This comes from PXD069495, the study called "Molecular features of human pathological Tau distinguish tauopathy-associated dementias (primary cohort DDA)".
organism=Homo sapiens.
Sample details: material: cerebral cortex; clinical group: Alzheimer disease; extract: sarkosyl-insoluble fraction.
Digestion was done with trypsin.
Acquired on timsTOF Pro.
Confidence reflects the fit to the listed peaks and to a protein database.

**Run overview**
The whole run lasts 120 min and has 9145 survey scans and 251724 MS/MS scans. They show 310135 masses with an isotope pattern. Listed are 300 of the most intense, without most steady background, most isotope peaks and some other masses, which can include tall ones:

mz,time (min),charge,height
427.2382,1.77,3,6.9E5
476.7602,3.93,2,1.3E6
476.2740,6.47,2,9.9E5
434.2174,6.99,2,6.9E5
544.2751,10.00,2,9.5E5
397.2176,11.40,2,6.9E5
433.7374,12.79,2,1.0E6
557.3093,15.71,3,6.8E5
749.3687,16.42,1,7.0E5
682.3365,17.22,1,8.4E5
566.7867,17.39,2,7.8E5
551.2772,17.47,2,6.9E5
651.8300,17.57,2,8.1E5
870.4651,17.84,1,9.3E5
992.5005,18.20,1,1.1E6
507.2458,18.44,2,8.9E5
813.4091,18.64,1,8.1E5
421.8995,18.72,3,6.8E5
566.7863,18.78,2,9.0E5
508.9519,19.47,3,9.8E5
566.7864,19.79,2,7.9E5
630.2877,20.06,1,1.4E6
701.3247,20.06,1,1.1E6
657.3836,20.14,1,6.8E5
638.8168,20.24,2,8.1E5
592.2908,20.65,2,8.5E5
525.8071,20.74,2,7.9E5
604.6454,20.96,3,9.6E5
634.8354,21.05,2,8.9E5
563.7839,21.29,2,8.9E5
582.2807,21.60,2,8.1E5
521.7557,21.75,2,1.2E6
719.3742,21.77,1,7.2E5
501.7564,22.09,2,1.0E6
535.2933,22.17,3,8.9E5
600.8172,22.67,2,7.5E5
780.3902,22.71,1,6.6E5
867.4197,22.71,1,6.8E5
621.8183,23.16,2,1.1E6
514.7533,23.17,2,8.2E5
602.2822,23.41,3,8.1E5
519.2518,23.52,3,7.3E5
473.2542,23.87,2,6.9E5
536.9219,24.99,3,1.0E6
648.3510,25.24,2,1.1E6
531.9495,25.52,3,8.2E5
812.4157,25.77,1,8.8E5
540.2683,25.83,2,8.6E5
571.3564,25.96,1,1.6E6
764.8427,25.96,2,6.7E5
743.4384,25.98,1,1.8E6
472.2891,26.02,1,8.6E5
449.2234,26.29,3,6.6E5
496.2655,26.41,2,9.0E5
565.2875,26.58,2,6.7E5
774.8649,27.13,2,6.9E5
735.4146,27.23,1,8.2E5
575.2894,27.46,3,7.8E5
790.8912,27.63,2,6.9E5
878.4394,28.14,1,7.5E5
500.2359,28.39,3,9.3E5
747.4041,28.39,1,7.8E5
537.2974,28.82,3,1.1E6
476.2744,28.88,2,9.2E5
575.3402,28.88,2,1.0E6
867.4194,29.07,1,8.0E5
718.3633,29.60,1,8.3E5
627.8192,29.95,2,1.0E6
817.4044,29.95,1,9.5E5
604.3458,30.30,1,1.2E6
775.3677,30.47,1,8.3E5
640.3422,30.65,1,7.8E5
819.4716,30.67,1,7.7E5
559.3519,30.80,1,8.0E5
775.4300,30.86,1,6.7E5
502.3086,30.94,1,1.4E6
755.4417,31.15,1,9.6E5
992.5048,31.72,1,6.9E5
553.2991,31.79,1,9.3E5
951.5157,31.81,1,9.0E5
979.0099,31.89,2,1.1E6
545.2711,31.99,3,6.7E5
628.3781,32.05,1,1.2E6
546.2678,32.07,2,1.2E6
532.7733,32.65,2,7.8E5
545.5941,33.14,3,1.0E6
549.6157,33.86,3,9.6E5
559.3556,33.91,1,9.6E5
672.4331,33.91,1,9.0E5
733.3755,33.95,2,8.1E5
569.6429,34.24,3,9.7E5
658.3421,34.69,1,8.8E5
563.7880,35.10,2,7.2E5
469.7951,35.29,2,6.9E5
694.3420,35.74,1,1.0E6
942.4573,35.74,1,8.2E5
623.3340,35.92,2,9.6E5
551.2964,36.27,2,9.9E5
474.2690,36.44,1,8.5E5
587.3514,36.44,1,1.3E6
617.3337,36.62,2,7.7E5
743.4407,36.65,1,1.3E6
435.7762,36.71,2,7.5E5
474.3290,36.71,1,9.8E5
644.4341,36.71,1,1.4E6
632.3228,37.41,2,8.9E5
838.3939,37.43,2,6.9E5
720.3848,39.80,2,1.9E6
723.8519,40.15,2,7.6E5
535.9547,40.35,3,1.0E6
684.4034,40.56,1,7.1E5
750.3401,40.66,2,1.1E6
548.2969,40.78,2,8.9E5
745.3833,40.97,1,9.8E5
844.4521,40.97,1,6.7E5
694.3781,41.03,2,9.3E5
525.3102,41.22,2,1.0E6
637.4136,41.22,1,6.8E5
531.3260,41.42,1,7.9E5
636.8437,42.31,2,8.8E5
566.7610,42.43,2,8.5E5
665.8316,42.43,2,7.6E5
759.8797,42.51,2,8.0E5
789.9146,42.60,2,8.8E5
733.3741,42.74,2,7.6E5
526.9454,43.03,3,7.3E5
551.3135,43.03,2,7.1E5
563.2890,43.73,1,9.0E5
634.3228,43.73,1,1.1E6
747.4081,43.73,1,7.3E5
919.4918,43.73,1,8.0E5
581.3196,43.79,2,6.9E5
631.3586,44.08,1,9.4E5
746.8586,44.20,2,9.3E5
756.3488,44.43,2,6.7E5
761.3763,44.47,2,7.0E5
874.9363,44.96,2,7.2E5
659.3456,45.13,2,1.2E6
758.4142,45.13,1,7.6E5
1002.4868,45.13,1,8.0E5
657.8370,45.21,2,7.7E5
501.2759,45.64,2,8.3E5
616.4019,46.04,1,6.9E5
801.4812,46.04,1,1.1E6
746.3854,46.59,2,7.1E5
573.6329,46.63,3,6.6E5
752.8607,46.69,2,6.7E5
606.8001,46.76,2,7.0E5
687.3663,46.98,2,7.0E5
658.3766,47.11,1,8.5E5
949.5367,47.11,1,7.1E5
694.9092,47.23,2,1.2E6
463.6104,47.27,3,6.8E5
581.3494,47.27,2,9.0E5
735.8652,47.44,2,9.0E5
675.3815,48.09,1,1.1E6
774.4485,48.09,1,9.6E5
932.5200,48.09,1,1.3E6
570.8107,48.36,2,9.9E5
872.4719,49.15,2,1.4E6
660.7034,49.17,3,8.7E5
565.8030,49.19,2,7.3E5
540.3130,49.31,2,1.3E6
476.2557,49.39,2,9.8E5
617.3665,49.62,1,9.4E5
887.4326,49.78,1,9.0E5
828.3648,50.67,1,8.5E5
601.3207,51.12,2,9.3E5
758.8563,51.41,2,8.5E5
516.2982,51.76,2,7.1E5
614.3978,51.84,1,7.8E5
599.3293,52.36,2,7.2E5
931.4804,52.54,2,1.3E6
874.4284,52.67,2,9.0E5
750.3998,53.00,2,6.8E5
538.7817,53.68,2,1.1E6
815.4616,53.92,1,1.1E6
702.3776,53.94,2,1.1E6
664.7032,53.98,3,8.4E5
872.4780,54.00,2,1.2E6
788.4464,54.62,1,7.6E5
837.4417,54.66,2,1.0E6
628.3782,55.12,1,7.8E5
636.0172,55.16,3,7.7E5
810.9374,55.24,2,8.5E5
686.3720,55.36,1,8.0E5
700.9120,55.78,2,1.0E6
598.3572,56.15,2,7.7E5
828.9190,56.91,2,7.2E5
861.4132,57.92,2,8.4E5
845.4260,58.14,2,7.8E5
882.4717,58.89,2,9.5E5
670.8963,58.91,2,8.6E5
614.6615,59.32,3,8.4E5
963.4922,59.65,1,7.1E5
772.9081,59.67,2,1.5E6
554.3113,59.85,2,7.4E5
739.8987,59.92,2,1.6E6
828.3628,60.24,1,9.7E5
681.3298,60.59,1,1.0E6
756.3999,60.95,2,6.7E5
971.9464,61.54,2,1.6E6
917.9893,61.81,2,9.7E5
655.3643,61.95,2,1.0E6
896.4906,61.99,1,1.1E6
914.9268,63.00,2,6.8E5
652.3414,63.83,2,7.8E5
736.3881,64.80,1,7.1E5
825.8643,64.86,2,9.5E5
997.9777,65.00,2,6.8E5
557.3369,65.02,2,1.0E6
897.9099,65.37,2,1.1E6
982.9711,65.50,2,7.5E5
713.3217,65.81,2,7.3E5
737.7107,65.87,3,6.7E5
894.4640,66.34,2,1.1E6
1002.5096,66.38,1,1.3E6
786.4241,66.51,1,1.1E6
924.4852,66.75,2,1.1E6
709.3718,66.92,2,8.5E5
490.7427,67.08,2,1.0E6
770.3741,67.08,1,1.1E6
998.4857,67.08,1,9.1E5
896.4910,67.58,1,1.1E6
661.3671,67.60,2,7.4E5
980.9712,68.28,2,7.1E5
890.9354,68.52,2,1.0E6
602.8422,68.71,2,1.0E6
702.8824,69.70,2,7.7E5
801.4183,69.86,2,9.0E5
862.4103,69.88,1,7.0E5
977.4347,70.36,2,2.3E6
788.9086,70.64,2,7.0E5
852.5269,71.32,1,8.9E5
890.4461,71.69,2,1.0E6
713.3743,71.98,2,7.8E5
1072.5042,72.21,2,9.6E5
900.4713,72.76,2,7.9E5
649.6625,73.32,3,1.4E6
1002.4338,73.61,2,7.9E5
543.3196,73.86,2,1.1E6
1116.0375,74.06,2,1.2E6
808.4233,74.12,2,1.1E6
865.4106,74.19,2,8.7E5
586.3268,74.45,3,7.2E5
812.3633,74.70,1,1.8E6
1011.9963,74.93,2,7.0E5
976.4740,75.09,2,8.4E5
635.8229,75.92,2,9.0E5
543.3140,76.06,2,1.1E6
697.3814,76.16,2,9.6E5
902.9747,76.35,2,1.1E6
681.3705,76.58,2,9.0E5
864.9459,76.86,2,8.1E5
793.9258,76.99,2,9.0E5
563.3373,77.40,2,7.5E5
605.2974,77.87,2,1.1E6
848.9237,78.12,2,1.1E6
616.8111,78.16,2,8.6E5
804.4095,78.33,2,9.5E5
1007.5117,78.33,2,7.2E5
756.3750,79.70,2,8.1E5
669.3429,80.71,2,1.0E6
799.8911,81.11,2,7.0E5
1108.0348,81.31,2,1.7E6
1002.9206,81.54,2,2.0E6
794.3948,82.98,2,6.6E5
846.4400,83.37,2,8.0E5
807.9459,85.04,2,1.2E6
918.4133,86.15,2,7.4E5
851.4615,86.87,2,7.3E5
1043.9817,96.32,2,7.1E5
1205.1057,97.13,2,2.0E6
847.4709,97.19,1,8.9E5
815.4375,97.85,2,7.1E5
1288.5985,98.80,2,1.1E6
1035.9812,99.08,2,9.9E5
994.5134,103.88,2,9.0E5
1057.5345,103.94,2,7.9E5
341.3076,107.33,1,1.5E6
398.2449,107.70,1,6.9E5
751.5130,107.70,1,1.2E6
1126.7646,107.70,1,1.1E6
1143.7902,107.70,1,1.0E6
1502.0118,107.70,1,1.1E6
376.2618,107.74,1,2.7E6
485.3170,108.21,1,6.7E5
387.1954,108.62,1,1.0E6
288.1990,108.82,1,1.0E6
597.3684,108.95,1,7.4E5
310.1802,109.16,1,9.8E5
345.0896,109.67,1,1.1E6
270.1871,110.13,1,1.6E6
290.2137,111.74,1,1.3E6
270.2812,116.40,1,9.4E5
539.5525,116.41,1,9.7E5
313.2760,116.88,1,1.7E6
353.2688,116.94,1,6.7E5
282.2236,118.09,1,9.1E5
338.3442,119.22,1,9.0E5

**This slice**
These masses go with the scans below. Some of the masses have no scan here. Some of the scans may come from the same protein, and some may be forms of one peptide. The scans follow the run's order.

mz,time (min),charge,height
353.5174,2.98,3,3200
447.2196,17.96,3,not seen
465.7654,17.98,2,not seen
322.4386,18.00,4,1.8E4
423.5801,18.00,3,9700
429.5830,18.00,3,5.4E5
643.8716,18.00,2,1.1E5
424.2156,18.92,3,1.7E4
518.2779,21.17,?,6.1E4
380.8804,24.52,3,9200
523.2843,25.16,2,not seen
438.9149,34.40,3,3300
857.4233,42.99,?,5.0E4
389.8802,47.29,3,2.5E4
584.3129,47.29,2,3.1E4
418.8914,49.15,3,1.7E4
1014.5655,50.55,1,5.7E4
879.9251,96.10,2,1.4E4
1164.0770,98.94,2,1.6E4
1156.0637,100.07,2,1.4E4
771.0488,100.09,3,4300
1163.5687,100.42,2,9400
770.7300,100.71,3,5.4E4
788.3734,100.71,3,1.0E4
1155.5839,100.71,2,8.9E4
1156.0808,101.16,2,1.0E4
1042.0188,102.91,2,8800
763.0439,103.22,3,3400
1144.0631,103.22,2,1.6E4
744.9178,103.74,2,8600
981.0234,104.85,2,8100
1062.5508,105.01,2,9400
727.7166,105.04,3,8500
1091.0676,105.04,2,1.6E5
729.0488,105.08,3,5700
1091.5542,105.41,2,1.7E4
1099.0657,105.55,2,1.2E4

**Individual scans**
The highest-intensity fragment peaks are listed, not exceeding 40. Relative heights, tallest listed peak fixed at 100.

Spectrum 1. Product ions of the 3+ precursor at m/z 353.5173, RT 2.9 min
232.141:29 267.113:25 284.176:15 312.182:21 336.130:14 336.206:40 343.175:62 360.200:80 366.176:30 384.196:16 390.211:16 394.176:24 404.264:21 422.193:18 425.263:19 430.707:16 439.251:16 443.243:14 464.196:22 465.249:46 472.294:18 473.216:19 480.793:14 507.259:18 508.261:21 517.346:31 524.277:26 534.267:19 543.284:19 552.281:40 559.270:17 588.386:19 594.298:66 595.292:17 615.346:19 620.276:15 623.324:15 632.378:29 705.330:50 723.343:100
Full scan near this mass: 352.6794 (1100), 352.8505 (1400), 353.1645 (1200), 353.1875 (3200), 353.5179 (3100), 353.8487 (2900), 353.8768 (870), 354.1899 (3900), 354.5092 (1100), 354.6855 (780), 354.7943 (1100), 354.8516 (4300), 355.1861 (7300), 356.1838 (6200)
Proposed sequence: VVHESFQGR, 99%
Protein: Myelin-associated glycoprotein (MAG, P20916)
Explained peaks:
723.343  y6
360.200  y3
594.298  y5
343.175  y3-NH3
705.330  y6-H2O
465.249  b4
552.281  b5
336.206  b3
366.176  internal VHE
232.141  y2
534.267  b5-H2O
422.193  y7-NH3++
507.259  y4
430.707  y7++

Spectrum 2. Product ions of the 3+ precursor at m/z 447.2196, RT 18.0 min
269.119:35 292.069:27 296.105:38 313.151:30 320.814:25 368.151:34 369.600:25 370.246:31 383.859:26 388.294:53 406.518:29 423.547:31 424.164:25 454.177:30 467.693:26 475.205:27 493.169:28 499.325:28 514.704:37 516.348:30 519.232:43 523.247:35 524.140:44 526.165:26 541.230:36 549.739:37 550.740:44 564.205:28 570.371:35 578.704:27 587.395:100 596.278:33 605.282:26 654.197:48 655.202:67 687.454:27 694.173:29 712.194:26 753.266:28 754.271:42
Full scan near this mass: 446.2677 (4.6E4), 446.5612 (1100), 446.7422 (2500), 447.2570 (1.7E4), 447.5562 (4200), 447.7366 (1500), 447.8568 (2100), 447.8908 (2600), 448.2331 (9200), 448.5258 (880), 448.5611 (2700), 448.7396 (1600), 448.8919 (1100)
Proposed sequence: LKDDEVAQLKK and an iron(III) ion in place of three protons (+52.911 Da), position not fixed by the fragments, 90%
Protein: L-lactate dehydrogenase B chain (LDHB, P07195)
Explained peaks:
587.395  y5
388.294  y3
654.197  b5
549.739  y9++
541.230  y9-NH3++
370.246  internal QLK
516.348  y4
499.325  y4-NH3
753.266  b6

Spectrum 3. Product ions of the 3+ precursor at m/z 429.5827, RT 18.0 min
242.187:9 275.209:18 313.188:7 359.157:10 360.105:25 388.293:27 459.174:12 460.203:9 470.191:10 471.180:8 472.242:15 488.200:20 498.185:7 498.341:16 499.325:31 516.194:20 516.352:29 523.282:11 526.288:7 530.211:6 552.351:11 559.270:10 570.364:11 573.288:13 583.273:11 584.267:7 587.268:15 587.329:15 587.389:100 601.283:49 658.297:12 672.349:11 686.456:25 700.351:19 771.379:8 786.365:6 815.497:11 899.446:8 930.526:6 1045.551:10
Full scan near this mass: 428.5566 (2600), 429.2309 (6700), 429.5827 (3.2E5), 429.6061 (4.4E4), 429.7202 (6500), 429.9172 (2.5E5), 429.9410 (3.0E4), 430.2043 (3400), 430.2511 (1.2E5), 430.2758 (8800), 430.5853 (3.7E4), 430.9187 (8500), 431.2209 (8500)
Against scan 2, this peptide measures about 52.91 Da lighter. Shared peaks include that scan's y3, y4 and y5. Moved by the same mass, divided by the ion's charge: that scan's b5 to 601.283, b6 to 700.351, y9++ to 523.282.
Proposed sequence: LKDDEVAQLKK, 99%
Protein: L-lactate dehydrogenase B chain (LDHB, P07195)
Explained peaks:
587.389  y5
601.283  b5
499.325  y4-NH3
516.352  y4
388.293  y3
360.105  internal DDE
686.456  y6
488.200  internal KDDE
700.351  b6
275.209  y2
498.341  y4-H2O
472.242  b4
587.329  y10++
573.288  a5
459.174  internal DDEV
815.497  y7
523.282  y9++
583.273  b5-H2O
570.364  y5-NH3
1045.551  y9
359.157  internal KDD
242.187  b2
899.446  b8
313.188  internal AQL
930.526  y8

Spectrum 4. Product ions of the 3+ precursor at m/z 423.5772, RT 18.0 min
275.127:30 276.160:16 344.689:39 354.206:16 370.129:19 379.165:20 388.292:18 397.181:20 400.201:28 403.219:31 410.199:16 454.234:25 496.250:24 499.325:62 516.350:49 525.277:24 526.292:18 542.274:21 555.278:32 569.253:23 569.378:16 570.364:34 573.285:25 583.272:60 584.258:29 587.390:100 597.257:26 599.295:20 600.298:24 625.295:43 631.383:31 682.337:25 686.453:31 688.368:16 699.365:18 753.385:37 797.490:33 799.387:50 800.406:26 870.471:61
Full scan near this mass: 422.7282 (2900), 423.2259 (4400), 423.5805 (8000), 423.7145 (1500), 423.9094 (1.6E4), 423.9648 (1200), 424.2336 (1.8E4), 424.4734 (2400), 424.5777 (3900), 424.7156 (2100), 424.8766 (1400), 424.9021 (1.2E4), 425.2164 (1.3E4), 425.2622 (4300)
Proposed sequence: LKD[Dehydrated]DEVAQLKK, 40%; LKDD[Dehydrated]EVAQLKK, 35%; LKDDE[Dehydrated]VAQLKK, 15%
Protein: L-lactate dehydrogenase B chain (LDHB, P07195)
Explained peaks for the first candidate:
587.390  y5
499.325  y4-NH3
583.272  b5
516.350  y4
753.385  b7
570.364  y5-NH3
797.490  y7-H2O
555.278  a5
686.453  y6
454.234  b4
682.337  b6
388.292  y3

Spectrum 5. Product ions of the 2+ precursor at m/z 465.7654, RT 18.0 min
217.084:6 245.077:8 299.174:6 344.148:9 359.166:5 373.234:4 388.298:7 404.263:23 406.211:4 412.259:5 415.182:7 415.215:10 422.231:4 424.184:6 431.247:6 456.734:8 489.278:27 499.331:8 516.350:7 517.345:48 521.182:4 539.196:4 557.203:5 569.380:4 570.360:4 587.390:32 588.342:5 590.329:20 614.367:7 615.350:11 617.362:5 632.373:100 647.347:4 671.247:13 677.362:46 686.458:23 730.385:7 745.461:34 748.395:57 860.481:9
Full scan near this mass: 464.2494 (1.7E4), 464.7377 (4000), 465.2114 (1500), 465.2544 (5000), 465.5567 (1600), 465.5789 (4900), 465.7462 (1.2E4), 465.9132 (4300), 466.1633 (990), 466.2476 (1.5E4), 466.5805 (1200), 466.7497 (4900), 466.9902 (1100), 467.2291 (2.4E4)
Compared with scan 3, the neutral mass is about 356.21 Da lighter. The peaks in common include scan 3's y3, y4, y5 and y6. Moved by the same mass: that scan's b5 to 245.077 (b2 here), b6 to 344.148 (b3 here).
Proposed sequence: DEVAQLKK, 98%
Protein: L-lactate dehydrogenase B chain (LDHB, P07195)
Explained peaks:
587.390  y5
686.458  y6
344.148  b3
499.331  y4-NH3
245.077  b2
415.182  b4
388.298  y3
516.350  y4
217.084  a2
570.360  y5-NH3

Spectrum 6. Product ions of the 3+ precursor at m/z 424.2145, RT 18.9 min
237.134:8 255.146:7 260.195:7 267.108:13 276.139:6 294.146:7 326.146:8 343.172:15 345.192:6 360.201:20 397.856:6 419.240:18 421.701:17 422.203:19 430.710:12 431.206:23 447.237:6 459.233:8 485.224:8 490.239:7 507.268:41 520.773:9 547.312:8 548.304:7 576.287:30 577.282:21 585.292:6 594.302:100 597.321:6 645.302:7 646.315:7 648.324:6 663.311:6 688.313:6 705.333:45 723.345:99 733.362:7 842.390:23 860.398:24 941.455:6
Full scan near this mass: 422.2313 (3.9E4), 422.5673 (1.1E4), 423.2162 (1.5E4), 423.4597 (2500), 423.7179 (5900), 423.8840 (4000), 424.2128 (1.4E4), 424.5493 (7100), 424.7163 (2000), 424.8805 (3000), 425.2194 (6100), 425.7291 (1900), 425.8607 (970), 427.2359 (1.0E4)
Against scan 1, the neutral mass is about 212.09 Da heavier. Shared peaks include scan 1's y3, y4, y5, y6 and y7++.
Proposed sequence: TQ[Ammonia-loss]VVHESFQGR, 70%
Protein: Myelin-associated glycoprotein (MAG, P20916), if the peptide is right
Explained peaks:
594.302  y5
723.345  y6
705.333  y6-H2O
507.268  y4
576.287  y5-H2O
860.398  y7
842.390  y7-H2O
360.201  y3
421.701  y7-H2O++
343.172  y3-NH3
267.108  internal HE
430.710  y7++
520.773  y9-H2O++
237.134  internal VH
294.146  b3-H2O
490.239  y4-NH3
447.237  internal Q[Ammonia-loss]VVH
585.292  y10++
941.455  y8-H2O

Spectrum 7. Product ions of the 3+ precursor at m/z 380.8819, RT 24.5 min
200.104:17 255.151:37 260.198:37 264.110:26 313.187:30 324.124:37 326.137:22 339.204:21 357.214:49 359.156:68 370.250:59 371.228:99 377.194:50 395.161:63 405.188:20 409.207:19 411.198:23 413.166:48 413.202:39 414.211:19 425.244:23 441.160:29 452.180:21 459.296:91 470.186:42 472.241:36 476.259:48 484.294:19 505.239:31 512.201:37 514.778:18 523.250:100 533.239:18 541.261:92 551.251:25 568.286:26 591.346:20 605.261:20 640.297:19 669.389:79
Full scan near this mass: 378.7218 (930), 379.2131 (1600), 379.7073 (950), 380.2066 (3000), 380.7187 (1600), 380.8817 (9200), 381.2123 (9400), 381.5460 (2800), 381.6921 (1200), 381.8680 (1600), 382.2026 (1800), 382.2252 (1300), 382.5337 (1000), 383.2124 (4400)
Proposed sequence: LKDDE[Dehydrated]VAQLK, 80%
Protein: L-lactate dehydrogenase B chain (LDHB, P07195), if the peptide is right
Explained peaks:
371.228  y3-NH3
459.296  y4
669.389  y6
359.156  internal KDD
377.194  b7++
357.214  b3
470.186  internal KDDE[Dehydrated]
260.198  y2
472.241  b4
313.187  internal AQL
441.160  internal DDE[Dehydrated]V
326.137  internal DE[Dehydrated]V
339.204  b3-H2O

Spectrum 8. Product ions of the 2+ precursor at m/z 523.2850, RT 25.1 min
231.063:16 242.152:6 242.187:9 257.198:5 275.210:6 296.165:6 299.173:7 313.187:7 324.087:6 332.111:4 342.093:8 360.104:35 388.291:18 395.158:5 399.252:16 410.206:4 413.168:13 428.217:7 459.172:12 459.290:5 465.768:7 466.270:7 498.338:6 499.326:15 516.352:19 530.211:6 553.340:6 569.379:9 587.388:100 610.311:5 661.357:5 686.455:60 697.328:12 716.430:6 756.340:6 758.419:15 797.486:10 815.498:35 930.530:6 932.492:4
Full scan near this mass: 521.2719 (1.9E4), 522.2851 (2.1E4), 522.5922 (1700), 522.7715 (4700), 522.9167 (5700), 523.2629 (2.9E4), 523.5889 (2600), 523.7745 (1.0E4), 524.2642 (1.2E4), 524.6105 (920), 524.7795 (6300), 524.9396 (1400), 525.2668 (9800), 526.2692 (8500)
Relative to scan 5, this peptide measures about 115.04 Da heavier. The peaks in common include that scan's y3, y4, y5 and y6. Shifted by that mass: scan 5's b4 to 530.211 (b5 here).
Proposed sequence: DDEVAQLKK, 99%
Protein: L-lactate dehydrogenase B chain (LDHB, P07195)
Explained peaks:
587.388  y5
686.455  y6
815.498  y7
360.104  b3
516.352  y4
388.291  y3
399.252  y7-H2O++
231.063  b2
499.326  y4-NH3
459.172  b4
797.486  y7-H2O
242.187  internal LK
342.093  b3-H2O
466.270  y8++ M+1
299.173  internal VAQ
313.187  internal AQL
465.768  y8++
428.217  internal EVAQ
498.338  y4-H2O
275.210  y2
530.211  b5
930.530  y8
242.152  internal QL
257.198  y2-H2O
332.111  a3

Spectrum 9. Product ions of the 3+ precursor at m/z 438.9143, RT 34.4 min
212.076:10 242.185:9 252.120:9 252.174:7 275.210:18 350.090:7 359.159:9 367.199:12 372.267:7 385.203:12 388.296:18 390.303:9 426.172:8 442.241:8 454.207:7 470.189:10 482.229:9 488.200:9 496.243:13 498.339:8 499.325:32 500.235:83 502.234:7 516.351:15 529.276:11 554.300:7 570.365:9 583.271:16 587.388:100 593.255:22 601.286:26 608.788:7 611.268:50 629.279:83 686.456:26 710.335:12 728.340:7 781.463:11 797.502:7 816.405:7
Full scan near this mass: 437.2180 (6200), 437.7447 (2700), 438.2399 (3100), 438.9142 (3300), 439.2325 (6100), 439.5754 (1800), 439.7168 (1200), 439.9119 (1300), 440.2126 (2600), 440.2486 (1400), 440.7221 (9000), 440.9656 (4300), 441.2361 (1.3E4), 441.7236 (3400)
Relative to scan 3, this peptide measures about 27.99 Da heavier. Recurring here: that scan's y2, y3, y4, y5 and y6. Shifted by that mass: scan 3's b4 to 500.235, b5 to 629.279, b6 to 728.340.
Proposed sequence: [Formyl]-LKDDEVAQLKK, 90%
Protein: L-lactate dehydrogenase B chain (LDHB, P07195)
Explained peaks:
587.388  y5
500.235  b4
629.279  b5
611.268  b5-H2O
499.325  y4-NH3
686.456  y6
601.286  a5
275.210  y2
388.296  y3
516.351  y4
367.199  b3-H2O
710.335  b6-H2O
359.159  internal KDD
570.365  y5-NH3
242.185  a2
488.200  internal KDDE
482.229  b4-H2O
498.339  y4-H2O
728.340  b6
252.174  b2-H2O

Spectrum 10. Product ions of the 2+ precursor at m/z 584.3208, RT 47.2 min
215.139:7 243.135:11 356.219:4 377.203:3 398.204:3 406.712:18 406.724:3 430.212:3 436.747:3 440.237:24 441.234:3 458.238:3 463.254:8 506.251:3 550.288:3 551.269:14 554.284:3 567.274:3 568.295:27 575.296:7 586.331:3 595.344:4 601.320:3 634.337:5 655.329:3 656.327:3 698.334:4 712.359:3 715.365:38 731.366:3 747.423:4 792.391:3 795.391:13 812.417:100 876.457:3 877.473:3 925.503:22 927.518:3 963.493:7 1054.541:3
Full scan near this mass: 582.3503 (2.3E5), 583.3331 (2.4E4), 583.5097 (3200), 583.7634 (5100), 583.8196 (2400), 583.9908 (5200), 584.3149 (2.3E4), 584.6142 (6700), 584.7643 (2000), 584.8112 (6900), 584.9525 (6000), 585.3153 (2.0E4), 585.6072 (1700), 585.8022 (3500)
Proposed sequence: LELPFQGAHR, 99%
Protein: Myelin-associated glycoprotein (MAG, P20916)
Explained peaks:
812.417  y7
715.365  y6
568.295  y5
440.237  y4
925.503  y8
406.712  y7++
551.269  y5-NH3
795.391  y7-NH3
243.135  b2
463.254  y8++
215.139  a2
698.334  y6-NH3
356.219  b3
1054.541  y9
430.212  internal PFQG

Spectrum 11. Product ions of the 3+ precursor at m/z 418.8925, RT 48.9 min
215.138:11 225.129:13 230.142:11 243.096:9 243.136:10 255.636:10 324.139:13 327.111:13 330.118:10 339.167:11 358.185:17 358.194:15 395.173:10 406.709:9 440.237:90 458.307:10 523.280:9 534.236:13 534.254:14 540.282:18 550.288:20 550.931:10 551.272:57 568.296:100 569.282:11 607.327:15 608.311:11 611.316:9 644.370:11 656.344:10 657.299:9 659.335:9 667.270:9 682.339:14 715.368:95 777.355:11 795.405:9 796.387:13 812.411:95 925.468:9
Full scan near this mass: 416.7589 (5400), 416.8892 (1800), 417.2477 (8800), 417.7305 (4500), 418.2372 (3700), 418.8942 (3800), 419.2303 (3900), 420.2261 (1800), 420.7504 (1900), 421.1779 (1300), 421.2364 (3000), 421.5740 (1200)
Against scan 10, this peptide measures about 87.03 Da heavier. The peaks in common include that scan's y4, y5, y6, y7 and y7++.
Proposed sequence: SLELPFQGAHR, 90%
Protein: Myelin-associated glycoprotein (MAG, P20916)
Explained peaks:
568.296  y5
715.368  y6
812.411  y7
440.237  y4
551.272  y5-NH3
358.185  y6++
215.138  internal LE-CO
243.136  internal LE
406.709  y7++
795.405  y7-NH3
925.468  b9-H2O

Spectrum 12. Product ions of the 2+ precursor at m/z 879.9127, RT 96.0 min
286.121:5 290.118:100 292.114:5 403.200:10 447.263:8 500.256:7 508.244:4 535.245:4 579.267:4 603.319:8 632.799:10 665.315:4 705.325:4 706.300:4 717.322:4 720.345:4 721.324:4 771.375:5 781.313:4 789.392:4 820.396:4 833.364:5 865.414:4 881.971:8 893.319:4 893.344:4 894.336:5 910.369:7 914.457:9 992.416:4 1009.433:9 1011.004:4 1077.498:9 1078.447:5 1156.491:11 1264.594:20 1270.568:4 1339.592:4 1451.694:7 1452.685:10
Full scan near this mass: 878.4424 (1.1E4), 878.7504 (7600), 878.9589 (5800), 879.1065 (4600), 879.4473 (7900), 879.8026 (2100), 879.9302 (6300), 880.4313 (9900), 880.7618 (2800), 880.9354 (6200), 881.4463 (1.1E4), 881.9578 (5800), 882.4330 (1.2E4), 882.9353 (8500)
Proposed sequence: GM[Oxidation]YGIENEVFLSLPC[Propionamide], 90%
Protein: L-lactate dehydrogenase B chain (LDHB, P07195)
Explained peaks:
290.118  y2
1156.491  b10
403.200  y3
1452.685  b13-NH3
1009.433  b9
603.319  y5
447.263  internal VFLS
910.369  b8
1451.694  b13-H2O
781.313  b7
717.322  b7-CH4SO
1339.592  b12-NH3
992.416  b9-NH3
893.344  b8-NH3

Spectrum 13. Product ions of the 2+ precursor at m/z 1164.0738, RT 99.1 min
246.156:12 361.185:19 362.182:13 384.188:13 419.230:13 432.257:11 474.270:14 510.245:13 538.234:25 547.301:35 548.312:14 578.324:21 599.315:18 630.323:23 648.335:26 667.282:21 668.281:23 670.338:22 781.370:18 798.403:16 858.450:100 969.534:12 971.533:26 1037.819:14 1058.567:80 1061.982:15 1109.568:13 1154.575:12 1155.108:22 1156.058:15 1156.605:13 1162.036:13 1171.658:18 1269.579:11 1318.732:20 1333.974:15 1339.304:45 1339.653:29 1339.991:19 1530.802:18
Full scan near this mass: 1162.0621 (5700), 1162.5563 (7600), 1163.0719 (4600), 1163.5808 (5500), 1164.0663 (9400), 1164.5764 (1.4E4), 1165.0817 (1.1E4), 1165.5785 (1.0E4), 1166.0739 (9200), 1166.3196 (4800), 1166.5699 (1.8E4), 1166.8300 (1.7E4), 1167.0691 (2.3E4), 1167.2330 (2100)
Compared with scan 12, this peptide measures about 568.32 Da heavier. Shifted by that mass: scan 12's y2 to 858.450 (y7 here), y3 to 971.533 (y8 here), y5 to 1171.658 (y10 here).
Proposed sequence: GM[Oxidation]YGIENEVFLSLPC[Propionamide]ILN[Deamidated]AR, 99%
Protein: L-lactate dehydrogenase B chain (LDHB, P07195)
Explained peaks:
858.450  y7
1058.567  y9
971.533  y8
538.234  b5
667.282  b6
1318.732  y11
361.185  y3
1171.658  y10
474.270  y4
246.156  y2
1269.579  b11

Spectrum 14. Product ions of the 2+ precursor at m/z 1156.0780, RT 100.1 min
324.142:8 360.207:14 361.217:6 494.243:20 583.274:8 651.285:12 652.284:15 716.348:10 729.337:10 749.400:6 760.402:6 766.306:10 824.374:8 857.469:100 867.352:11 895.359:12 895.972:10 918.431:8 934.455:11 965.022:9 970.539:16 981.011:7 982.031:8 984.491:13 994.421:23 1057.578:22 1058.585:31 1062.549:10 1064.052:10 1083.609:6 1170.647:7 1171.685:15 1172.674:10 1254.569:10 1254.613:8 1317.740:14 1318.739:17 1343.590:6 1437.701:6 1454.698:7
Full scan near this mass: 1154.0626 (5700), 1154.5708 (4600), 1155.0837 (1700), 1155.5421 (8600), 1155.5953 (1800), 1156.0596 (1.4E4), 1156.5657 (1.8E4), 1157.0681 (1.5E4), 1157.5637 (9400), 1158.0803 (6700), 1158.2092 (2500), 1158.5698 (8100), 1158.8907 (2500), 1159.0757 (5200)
Proposed sequence: GMYGIEN[Deamidated]EVFLSLPC[Propionamide]ILNAR, 90%
Protein: L-lactate dehydrogenase B chain (LDHB, P07195)
Explained peaks:
857.469  y7
994.421  b9
1057.578  y9
1318.739  y11 M+1
970.539  y8
1317.740  y11
895.359  b8
651.285  b6
867.352  a8
1254.569  b11
766.306  b7
324.142  a3
1170.647  y10
1454.698  b13
760.402  y6

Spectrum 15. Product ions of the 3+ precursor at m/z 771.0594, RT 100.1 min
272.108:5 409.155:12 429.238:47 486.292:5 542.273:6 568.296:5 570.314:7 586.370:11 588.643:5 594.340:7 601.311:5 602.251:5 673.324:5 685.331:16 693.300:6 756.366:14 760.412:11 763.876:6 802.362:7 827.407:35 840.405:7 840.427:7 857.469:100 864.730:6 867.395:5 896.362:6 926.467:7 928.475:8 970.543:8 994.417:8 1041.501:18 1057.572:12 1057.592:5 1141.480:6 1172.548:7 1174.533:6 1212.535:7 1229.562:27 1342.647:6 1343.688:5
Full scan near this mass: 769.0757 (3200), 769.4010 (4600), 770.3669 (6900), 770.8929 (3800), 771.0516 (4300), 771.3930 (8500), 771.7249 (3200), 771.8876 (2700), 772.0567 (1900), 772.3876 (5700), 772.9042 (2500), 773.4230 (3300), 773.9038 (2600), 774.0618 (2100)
The same neutral mass as scan 14, in a different charge state and at about the same time. Recurring here: scan 14's b9, y6, y7, y8 and y9.
Proposed sequence: GMYGIEN[Deamidated]EVFLSLPC[Propionamide]ILNAR, 85%
Protein: L-lactate dehydrogenase B chain (LDHB, P07195)
Explained peaks:
857.469  y7
429.238  y7++
409.155  b4
586.370  y5
760.412  y6
970.543  y8
994.417  b9
840.427  y7-NH3
1141.480  b10
1057.592  y9
272.108  internal PC[Propionamide]

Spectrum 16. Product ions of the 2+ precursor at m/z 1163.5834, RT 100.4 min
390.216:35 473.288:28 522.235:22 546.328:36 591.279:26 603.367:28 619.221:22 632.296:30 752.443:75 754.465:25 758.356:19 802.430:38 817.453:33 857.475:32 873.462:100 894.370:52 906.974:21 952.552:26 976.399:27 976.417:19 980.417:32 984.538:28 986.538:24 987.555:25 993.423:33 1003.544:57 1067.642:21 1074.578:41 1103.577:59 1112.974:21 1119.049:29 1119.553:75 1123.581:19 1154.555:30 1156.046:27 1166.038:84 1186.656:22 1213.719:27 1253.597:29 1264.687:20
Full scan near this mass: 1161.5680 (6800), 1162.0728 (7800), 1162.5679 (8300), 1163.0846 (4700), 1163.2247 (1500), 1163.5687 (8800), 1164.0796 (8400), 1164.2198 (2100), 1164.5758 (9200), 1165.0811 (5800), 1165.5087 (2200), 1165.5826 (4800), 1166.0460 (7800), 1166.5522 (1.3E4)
Proposed sequence: GMYGIENEVFLSLP[Oxidation]C[Propionamide]ILNAR, 40%
Protein: L-lactate dehydrogenase B chain (LDHB, P07195), if the peptide is right
Explained peaks:
873.462  y7
894.370  b8
993.423  b9
1154.555  prec-H2O++
1253.597  b11
473.288  y4
986.538  y8
522.235  b5
1186.656  y10
976.417  b9-NH3

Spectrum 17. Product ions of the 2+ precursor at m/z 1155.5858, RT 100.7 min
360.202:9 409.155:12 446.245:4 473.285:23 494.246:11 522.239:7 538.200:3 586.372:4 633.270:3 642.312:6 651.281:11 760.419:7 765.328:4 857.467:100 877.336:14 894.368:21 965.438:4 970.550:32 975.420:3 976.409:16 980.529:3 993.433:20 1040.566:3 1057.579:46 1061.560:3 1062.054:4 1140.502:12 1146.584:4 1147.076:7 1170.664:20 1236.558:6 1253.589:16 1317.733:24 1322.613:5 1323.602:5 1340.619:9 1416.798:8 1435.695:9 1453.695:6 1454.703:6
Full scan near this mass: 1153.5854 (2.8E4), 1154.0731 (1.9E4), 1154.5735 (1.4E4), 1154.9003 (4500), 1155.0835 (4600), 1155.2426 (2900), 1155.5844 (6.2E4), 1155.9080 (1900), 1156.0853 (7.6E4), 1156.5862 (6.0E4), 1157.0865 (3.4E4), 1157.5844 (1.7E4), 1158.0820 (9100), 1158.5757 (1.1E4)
Against scan 14, the neutral mass is about 0.98 Da lighter. The peaks in common include scan 14's b6, y6, y7, y8, y9, y10 and y11. Shifted by that mass: scan 14's b7 to 765.328, b8 to 894.368, b9 to 993.433, b11 to 1253.589, b13 to 1453.695.
Proposed sequence: GMYGIENEVFLSLPC[Propionamide]ILNAR, 99%
Protein: L-lactate dehydrogenase B chain (LDHB, P07195)
Explained peaks:
857.467  y7
1057.579  y9
970.550  y8
1317.733  y11
473.285  y4
894.368  b8
1170.664  y10
993.433  b9
1253.589  b11
976.409  b9-NH3
877.336  b8-NH3
409.155  b4
1140.502  b10
651.281  b6
494.246  a5
360.202  y3
1340.619  b12
1435.695  b13-H2O
1416.798  y12
1147.076  prec-NH3++
760.419  y6
522.239  b5
1454.703  b13 M+1
1236.558  b11-NH3
1453.695  b13
1323.602  b12-NH3
1322.613  b12-H2O
1146.584  prec-H2O++
1062.054  y18++ M+1
965.438  a9
765.328  b7
586.372  y5
633.270  b6-H2O
975.420  b9-H2O
1040.566  y9-NH3
1061.560  y18++

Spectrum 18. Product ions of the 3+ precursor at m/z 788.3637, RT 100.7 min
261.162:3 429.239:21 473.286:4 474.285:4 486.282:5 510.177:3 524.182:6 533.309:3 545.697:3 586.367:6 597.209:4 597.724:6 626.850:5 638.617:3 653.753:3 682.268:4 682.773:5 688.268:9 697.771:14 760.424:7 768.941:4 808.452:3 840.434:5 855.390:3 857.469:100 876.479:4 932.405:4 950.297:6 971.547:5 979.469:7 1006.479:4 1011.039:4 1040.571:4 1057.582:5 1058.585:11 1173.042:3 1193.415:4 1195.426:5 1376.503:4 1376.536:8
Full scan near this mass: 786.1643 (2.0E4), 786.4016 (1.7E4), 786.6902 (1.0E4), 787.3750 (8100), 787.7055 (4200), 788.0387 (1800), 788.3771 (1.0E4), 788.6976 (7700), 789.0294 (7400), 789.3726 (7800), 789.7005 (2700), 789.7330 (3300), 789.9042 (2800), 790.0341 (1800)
Proposed sequence: GMYGIENEVFLSLPC[Propionamide]ILNAR with an iron(III) ion in place of three protons (+52.911 Da); the site is not settled, 40%
Protein: L-lactate dehydrogenase B chain (LDHB, P07195), if the peptide is right
Explained peaks:
857.469  y7
429.239  y7++
760.424  y6
586.367  y5
840.434  y7-NH3
1057.582  y9
1006.479  y17++
1040.571  y9-NH3
1193.415  b10
473.286  y4
1376.503  b12-NH3
261.162  internal FL

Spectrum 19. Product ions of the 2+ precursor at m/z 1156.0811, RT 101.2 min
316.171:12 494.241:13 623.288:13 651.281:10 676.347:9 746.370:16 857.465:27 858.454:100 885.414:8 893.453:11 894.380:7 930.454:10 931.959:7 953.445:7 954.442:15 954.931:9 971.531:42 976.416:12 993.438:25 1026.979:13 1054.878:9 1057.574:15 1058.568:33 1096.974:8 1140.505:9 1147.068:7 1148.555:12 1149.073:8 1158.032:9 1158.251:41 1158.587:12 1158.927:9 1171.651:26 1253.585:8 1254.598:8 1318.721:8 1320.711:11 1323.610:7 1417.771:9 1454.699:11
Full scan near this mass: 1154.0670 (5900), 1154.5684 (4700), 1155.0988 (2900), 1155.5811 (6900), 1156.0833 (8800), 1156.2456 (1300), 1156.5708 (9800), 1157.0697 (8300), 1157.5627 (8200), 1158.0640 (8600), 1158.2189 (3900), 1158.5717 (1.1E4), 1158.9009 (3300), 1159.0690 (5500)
Relative to scan 17, this peptide measures about 0.99 Da heavier. Shared peaks include that scan's b6, b8, b9, b10 and b11. Moved by the same mass: that scan's y7 to 858.454, y8 to 971.531, y9 to 1058.568, y10 to 1171.651, y11 to 1318.721.
Proposed sequence: GMYGIENEVFLSLPC[Propionamide]ILN[Deamidated]AR, 80%
Protein: L-lactate dehydrogenase B chain (LDHB, P07195), if the peptide is right
Explained peaks:
858.454  y7
971.531  y8
1058.568  y9
1171.651  y10
993.438  b9
623.288  a6
976.416  b9-NH3
651.281  b6
1140.505  b10
1417.771  y12
1254.598  b11 M+1
1318.721  y11
1253.585  b11
1323.610  b12-NH3
1147.068  prec-H2O++
894.380  b8

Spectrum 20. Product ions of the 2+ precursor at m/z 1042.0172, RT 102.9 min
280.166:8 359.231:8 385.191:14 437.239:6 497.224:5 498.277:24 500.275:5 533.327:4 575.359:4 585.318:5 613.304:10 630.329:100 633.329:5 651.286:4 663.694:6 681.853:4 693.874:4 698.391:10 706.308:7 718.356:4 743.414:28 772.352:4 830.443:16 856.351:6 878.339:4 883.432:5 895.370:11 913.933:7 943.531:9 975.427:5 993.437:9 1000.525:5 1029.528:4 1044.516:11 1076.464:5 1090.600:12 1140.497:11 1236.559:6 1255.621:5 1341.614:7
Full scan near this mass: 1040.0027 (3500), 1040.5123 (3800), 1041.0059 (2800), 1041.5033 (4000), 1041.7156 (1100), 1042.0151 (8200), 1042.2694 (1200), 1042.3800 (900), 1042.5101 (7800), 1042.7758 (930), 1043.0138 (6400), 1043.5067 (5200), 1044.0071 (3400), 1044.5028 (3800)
Compared with scan 17, this peptide measures about 227.14 Da lighter. Recurring here: scan 17's b6, b9 and b10. Shifted by that mass: scan 17's y5 to 359.231 (y3 here), y7 to 630.329 (y5 here), y8 to 743.414 (y6 here), y9 to 830.443 (y7 here), y10 to 943.531 (y8 here).
Proposed sequence: GMYGIENEVFLSLPC[Propionamide]ILN, 90%
Protein: L-lactate dehydrogenase B chain (LDHB, P07195)
Explained peaks:
630.329  y5
743.414  y6
498.277  internal LPC[Propionamide]I
830.443  y7
385.191  internal LPC[Propionamide]
1090.600  y9
1140.497  b10
613.304  y5-NH3
993.437  b9
943.531  y8
359.231  y3
1236.559  b11-NH3
975.427  b9-H2O
651.286  b6

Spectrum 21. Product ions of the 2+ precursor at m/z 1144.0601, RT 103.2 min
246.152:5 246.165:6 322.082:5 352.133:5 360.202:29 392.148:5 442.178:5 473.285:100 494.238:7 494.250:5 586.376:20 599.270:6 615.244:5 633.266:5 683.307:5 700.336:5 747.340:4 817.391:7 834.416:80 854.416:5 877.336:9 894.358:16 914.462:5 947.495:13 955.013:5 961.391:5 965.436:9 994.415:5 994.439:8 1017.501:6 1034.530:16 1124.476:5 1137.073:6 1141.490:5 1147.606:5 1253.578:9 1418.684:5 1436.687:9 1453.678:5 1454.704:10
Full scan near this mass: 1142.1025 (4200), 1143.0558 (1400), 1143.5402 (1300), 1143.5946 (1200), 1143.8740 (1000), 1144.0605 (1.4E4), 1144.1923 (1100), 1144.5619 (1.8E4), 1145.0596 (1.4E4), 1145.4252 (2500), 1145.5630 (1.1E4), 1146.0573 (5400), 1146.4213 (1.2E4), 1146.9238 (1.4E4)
Compared with scan 17, this peptide measures about 23.05 Da lighter. Shared peaks include that scan's b8, b11, b13, y3, y4 and y5. Moved by the same mass: that scan's y7 to 834.416, y8 to 947.495, y9 to 1034.530, y10 to 1147.606.
Proposed sequence: GMYGIENEVFLSLPC[Trioxidation]ILNAR, 85%
Protein: L-lactate dehydrogenase B chain (LDHB, P07195)
Explained peaks:
473.285  y4
834.416  y7
360.202  y3
586.376  y5
894.358  b8
1034.530  y9
947.495  y8
1253.578  b11
1436.687  b13-NH3
877.336  b8-NH3
817.391  y7-NH3
1017.501  y9-NH3
1147.606  y10
633.266  b6-H2O
246.152  y2
1453.678  b13
352.133  b3

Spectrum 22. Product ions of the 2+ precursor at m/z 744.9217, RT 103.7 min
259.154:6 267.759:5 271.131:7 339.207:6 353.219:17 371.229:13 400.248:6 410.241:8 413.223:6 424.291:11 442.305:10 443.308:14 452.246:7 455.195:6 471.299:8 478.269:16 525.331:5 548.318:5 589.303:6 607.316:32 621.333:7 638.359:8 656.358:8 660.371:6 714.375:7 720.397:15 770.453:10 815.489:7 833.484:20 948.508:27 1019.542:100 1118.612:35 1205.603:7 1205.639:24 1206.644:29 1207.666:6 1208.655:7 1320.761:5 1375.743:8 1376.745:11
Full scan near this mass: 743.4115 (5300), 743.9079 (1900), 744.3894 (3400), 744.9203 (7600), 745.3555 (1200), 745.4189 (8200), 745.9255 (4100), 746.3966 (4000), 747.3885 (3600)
Proposed sequence: IGLSVADLIESMLK, 99%
Protein: L-lactate dehydrogenase B chain (LDHB, P07195)
Explained peaks:
1019.542  y9
1118.612  y10
607.316  y5
1206.644  y11 M+1
948.508  y8
1205.639  y11
833.484  y7
353.219  b4-H2O
478.269  y4
720.397  y6
371.229  b4
1376.745  y13 M+1
1375.743  y13
656.358  b7
638.359  b7-H2O
589.303  y5-H2O

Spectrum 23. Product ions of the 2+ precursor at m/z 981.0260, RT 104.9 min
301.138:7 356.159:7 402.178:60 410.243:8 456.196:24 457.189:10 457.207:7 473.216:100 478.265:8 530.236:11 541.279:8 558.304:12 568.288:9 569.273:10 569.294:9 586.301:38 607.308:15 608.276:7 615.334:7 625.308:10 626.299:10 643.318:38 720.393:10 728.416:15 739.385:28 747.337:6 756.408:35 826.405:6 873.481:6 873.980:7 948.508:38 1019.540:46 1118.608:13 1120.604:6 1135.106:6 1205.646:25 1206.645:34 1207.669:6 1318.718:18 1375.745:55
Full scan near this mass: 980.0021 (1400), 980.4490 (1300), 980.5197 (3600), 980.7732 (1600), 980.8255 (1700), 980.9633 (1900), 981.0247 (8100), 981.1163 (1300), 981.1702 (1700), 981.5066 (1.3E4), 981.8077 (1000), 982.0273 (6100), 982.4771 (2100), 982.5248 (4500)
Compared with scan 22, this peptide measures about 472.21 Da heavier. Shared peaks include scan 22's y4, y5, y6, y8, y9, y10, y11 and y13.
Proposed sequence: TNWAIGLSVADLIESMLK, 99%
Protein: L-lactate dehydrogenase B chain (LDHB, P07195)
Explained peaks:
473.216  b4
402.178  b3
1375.745  y13
1019.540  y9
948.508  y8
643.318  b6
586.301  b5
756.408  b7
1206.645  y11 M+1
739.385  b7-NH3
1205.646  y11
456.196  b4-NH3
1318.718  y12
607.308  y5
1118.608  y10
558.304  a5
720.393  y6
569.273  b5-NH3
625.308  b6-H2O
626.299  b6-NH3
568.288  b5-H2O
478.265  y4
873.980  y16++ M+1
873.481  y16++
826.405  b8-NH3

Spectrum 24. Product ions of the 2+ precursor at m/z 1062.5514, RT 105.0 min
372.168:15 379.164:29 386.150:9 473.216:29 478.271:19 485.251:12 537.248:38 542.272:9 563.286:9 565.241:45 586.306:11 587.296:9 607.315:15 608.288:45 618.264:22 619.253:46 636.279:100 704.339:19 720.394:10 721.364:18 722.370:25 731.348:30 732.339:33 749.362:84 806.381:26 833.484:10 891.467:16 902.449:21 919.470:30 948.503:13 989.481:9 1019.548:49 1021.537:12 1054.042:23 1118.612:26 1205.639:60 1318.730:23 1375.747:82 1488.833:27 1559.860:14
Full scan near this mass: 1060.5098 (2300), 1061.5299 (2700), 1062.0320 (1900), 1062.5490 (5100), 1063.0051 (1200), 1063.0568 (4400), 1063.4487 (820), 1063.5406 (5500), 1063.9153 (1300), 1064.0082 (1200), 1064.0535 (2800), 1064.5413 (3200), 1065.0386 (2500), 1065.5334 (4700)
Relative to scan 23, this peptide measures about 163.05 Da heavier. Recurring here: that scan's y5, y6, y8, y9, y10, y11, y12 and y13. Shifted by that mass: that scan's b3 to 565.241 (b4 here), b4 to 636.279 (b5 here), b5 to 749.362 (b6 here), b6 to 806.381 (b7 here), b7 to 919.470 (b8 here).
Proposed sequence: YTNWAIGLSVADLIESMLK, 99%
Protein: L-lactate dehydrogenase B chain (LDHB, P07195)
Explained peaks:
636.279  b5
749.362  b6
1375.747  y13
1205.639  y11
1019.548  y9
619.253  b5-NH3
565.241  b4
537.248  a4
732.339  b6-NH3
731.348  b6-H2O
919.470  b8
379.164  b3
473.216  internal TNWA
1488.833  y14
806.381  b7
1118.612  y10
1054.042  prec-NH3++
1318.730  y12
618.264  b5-H2O
902.449  b8-NH3
478.271  y4
721.364  a6
891.467  a8
372.168  internal NWA
607.315  y5
1559.860  y15
948.503  y8
485.251  internal NWAI
720.394  y6
833.484  y7
989.481  b9-NH3

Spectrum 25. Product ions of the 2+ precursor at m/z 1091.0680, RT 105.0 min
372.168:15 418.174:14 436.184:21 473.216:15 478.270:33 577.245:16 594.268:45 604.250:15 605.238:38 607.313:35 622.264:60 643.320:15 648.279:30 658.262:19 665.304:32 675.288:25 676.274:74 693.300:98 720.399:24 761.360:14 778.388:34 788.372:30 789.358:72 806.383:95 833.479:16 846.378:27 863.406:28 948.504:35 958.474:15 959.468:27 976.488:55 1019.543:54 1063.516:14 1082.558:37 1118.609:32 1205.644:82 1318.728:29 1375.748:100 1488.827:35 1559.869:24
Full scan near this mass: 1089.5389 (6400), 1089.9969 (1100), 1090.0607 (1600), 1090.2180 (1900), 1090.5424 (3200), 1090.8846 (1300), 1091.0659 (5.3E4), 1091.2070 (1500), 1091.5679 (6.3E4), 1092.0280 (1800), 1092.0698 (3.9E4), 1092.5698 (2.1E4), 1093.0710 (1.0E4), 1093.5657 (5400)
Against scan 24, the neutral mass is about 57.03 Da heavier. Recurring here: scan 24's y8, y9, y10, y11, y12, y13, y14 and y15. Moved by the same mass: scan 24's b4 to 622.264 (b5 here), b5 to 693.300 (b6 here), b6 to 806.383 (b7 here), b7 to 863.406 (b8 here), b8 to 976.488 (b9 here).
Proposed sequence: GYTNWAIGLSVADLIESMLK, 99%
Protein: L-lactate dehydrogenase B chain (LDHB, P07195)
Explained peaks:
1375.748  y13
693.300  b6
806.383  b7
1205.644  y11
676.274  b6-NH3
789.358  b7-NH3
622.264  b5
976.488  b9
1019.543  y9
594.268  a5
605.238  b5-NH3
1082.558  prec-NH3++
1488.827  y14
607.313  y5
948.504  y8
778.388  a7
478.270  y4
665.304  a6
1118.609  y10
788.372  b7-H2O
1318.728  y12
863.406  b8
846.378  b8-NH3
959.468  b9-NH3
675.288  b6-H2O
720.399  y6
1559.869  y15
436.184  b4
833.479  y7
372.168  internal NWA
958.474  b9-H2O
604.250  b5-H2O
473.216  internal TNWA
418.174  b4-H2O
1063.516  b10

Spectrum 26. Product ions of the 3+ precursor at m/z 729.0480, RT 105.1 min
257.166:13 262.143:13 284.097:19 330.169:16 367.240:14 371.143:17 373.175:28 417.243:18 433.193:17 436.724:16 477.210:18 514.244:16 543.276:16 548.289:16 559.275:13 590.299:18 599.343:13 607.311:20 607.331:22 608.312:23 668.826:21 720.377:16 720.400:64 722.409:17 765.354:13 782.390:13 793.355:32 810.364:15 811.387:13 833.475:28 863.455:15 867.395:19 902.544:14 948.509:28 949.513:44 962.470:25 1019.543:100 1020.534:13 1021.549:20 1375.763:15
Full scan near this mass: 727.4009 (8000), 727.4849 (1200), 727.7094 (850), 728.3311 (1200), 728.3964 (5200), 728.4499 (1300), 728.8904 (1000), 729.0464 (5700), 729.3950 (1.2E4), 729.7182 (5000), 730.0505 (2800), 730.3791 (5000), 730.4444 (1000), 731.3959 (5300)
Proposed sequence: GYTNW[Trp->Kynurenin]AIGLSVADLIESMLK, 35%
Protein: L-lactate dehydrogenase B chain (LDHB, P07195), if the peptide is right
Explained peaks:
1019.543  y9
720.400  y6
793.355  b7-NH3
833.475  y7
948.509  y8
962.470  b9-H2O
607.311  y5
867.395  b8
477.210  internal TNW[Trp->Kynurenin]A
417.243  y7++
810.364  b7
1375.763  y13

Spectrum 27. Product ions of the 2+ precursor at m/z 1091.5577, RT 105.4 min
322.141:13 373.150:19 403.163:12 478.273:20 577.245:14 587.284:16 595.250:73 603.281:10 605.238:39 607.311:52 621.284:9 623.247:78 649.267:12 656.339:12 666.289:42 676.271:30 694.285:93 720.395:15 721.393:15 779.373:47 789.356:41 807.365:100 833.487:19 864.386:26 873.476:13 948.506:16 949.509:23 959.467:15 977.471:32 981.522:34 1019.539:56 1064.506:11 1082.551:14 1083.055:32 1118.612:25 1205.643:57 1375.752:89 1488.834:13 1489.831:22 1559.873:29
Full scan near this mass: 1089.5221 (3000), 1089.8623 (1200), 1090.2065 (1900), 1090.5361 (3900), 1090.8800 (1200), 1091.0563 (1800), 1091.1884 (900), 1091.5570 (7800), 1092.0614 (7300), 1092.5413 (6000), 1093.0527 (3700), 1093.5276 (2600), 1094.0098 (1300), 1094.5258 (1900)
Against scan 25, the neutral mass is about 0.98 Da heavier. Recurring here: scan 25's y7, y8, y9, y10, y11, y13, y14 and y15. Shifted by that mass: scan 25's b5 to 623.247, b6 to 694.285, b7 to 807.365, b8 to 864.386, b9 to 977.471.
Proposed sequence: GYTN[Deamidated]WAIGLSVADLIESMLK, 98%
Protein: L-lactate dehydrogenase B chain (LDHB, P07195)
Explained peaks:
807.365  b7
694.285  b6
1375.752  y13
623.247  b5
595.250  a5
1205.643  y11
1019.539  y9
607.311  y5
779.373  a7
666.289  a6
789.356  b7-H2O
605.238  b5-H2O
981.522  y18++
977.471  b9
1083.055  prec-NH3++
676.271  b6-H2O
1559.873  y15
864.386  b8
1118.612  y10
1489.831  y14 M+1
478.273  y4
833.487  y7
373.150  internal N[Deamidated]WA
948.506  y8
959.467  b9-H2O
720.395  y6
1082.551  prec-H2O++
322.141  b3
1488.834  y14
873.476  y16++
403.163  internal TN[Deamidated]W
1064.506  b10

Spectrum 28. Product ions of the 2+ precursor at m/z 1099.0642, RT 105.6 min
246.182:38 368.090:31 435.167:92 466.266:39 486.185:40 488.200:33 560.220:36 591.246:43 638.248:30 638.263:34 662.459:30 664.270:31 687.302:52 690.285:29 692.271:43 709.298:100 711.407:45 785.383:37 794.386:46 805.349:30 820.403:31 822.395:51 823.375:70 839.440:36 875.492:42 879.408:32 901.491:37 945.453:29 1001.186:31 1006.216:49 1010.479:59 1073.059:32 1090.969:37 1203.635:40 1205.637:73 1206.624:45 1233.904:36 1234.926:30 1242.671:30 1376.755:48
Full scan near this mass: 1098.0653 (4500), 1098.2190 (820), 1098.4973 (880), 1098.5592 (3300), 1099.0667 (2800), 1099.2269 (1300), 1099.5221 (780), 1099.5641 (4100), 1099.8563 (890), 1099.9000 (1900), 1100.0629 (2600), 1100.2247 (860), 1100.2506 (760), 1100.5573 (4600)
Proposed sequence: GYTNW[Oxidation]AIGLSVADLIESMLK, 35%
Protein: L-lactate dehydrogenase B chain (LDHB, P07195), if the peptide is right
Explained peaks:
709.298  b6
1205.637  y11
692.271  b6-NH3
638.263  b5
879.408  b8
805.349  b7-NH3

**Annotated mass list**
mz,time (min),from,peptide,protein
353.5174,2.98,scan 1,VVHESFQGR,MAG
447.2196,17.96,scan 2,LKDDEVAQLKK + an iron(III) ion in place of three protons (+52.911 Da) (site open),LDHB
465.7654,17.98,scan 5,DEVAQLKK,LDHB
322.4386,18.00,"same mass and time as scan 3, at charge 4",LKDDEVAQLKK,LDHB
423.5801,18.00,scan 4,LKD[Dehydrated]DEVAQLKK (site uncertain),LDHB
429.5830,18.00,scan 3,LKDDEVAQLKK,LDHB
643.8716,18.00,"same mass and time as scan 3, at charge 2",LKDDEVAQLKK,LDHB
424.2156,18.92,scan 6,TQ[Ammonia-loss]VVHESFQGR (uncertain),"MAG, if the peptide is right"
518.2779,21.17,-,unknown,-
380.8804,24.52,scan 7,LKDDE[Dehydrated]VAQLK (uncertain),"LDHB, if the peptide is right"
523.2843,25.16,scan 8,DDEVAQLKK,LDHB
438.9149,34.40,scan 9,[Formyl]-LKDDEVAQLKK,LDHB
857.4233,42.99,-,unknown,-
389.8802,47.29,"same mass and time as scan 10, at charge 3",LELPFQGAHR,MAG
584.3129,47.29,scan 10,LELPFQGAHR,MAG
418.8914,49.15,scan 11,SLELPFQGAHR,MAG
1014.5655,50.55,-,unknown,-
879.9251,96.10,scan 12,GM[Oxidation]YGIENEVFLSLPC[Propionamide],LDHB
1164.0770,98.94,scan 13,GM[Oxidation]YGIENEVFLSLPC[Propionamide]ILN[Deamidated]AR,LDHB
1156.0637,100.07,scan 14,GMYGIEN[Deamidated]EVFLSLPC[Propionamide]ILNAR,LDHB
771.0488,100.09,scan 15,GMYGIEN[Deamidated]EVFLSLPC[Propionamide]ILNAR,LDHB
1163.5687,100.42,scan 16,GMYGIENEVFLSLP[Oxidation]C[Propionamide]ILNAR (only a guess),"LDHB, if the peptide is right"
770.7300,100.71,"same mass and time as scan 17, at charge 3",GMYGIENEVFLSLPC[Propionamide]ILNAR,LDHB
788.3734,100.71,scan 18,GMYGIENEVFLSLPC[Propionamide]ILNAR + an iron(III) ion in place of three protons (+52.911 Da) (site open) (only a guess),"LDHB, if the peptide is right"
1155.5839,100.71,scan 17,GMYGIENEVFLSLPC[Propionamide]ILNAR,LDHB
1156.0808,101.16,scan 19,GMYGIENEVFLSLPC[Propionamide]ILN[Deamidated]AR (uncertain),"LDHB, if the peptide is right"
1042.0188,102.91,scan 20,GMYGIENEVFLSLPC[Propionamide]ILN,LDHB
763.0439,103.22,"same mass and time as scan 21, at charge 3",GMYGIENEVFLSLPC[Trioxidation]ILNAR,LDHB
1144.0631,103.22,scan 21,GMYGIENEVFLSLPC[Trioxidation]ILNAR,LDHB
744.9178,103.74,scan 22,IGLSVADLIESMLK,LDHB
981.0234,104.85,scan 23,TNWAIGLSVADLIESMLK,LDHB
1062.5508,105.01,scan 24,YTNWAIGLSVADLIESMLK,LDHB
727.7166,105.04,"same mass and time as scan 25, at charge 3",GYTNWAIGLSVADLIESMLK,LDHB
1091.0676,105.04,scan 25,GYTNWAIGLSVADLIESMLK,LDHB
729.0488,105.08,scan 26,GYTNW[Trp->Kynurenin]AIGLSVADLIESMLK (only a guess),"LDHB, if the peptide is right"
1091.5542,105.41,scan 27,GYTN[Deamidated]WAIGLSVADLIESMLK,LDHB
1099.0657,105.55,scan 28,GYTNW[Oxidation]AIGLSVADLIESMLK (only a guess),"LDHB, if the peptide is right"

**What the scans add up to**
- Scans 1, 10 and 11: 3 peptides of Myelin-associated glycoprotein (MAG, P20916). These scans cover residues 80-88 and 498-508 of its 626 residues. Scan 6 may belong here too.
- Scans 2, 3, 4, 5, 8, 9, 12, 13, 14, 15, 17, 20, 21, 22, 23, 24, 25 and 27: 10 peptides of L-lactate dehydrogenase B chain (LDHB, P07195). These scans cover residues 247-266, 280-299 and 309-319 of its 334 residues. Scans 7, 16, 18, 19, 26 and 28 may belong here too.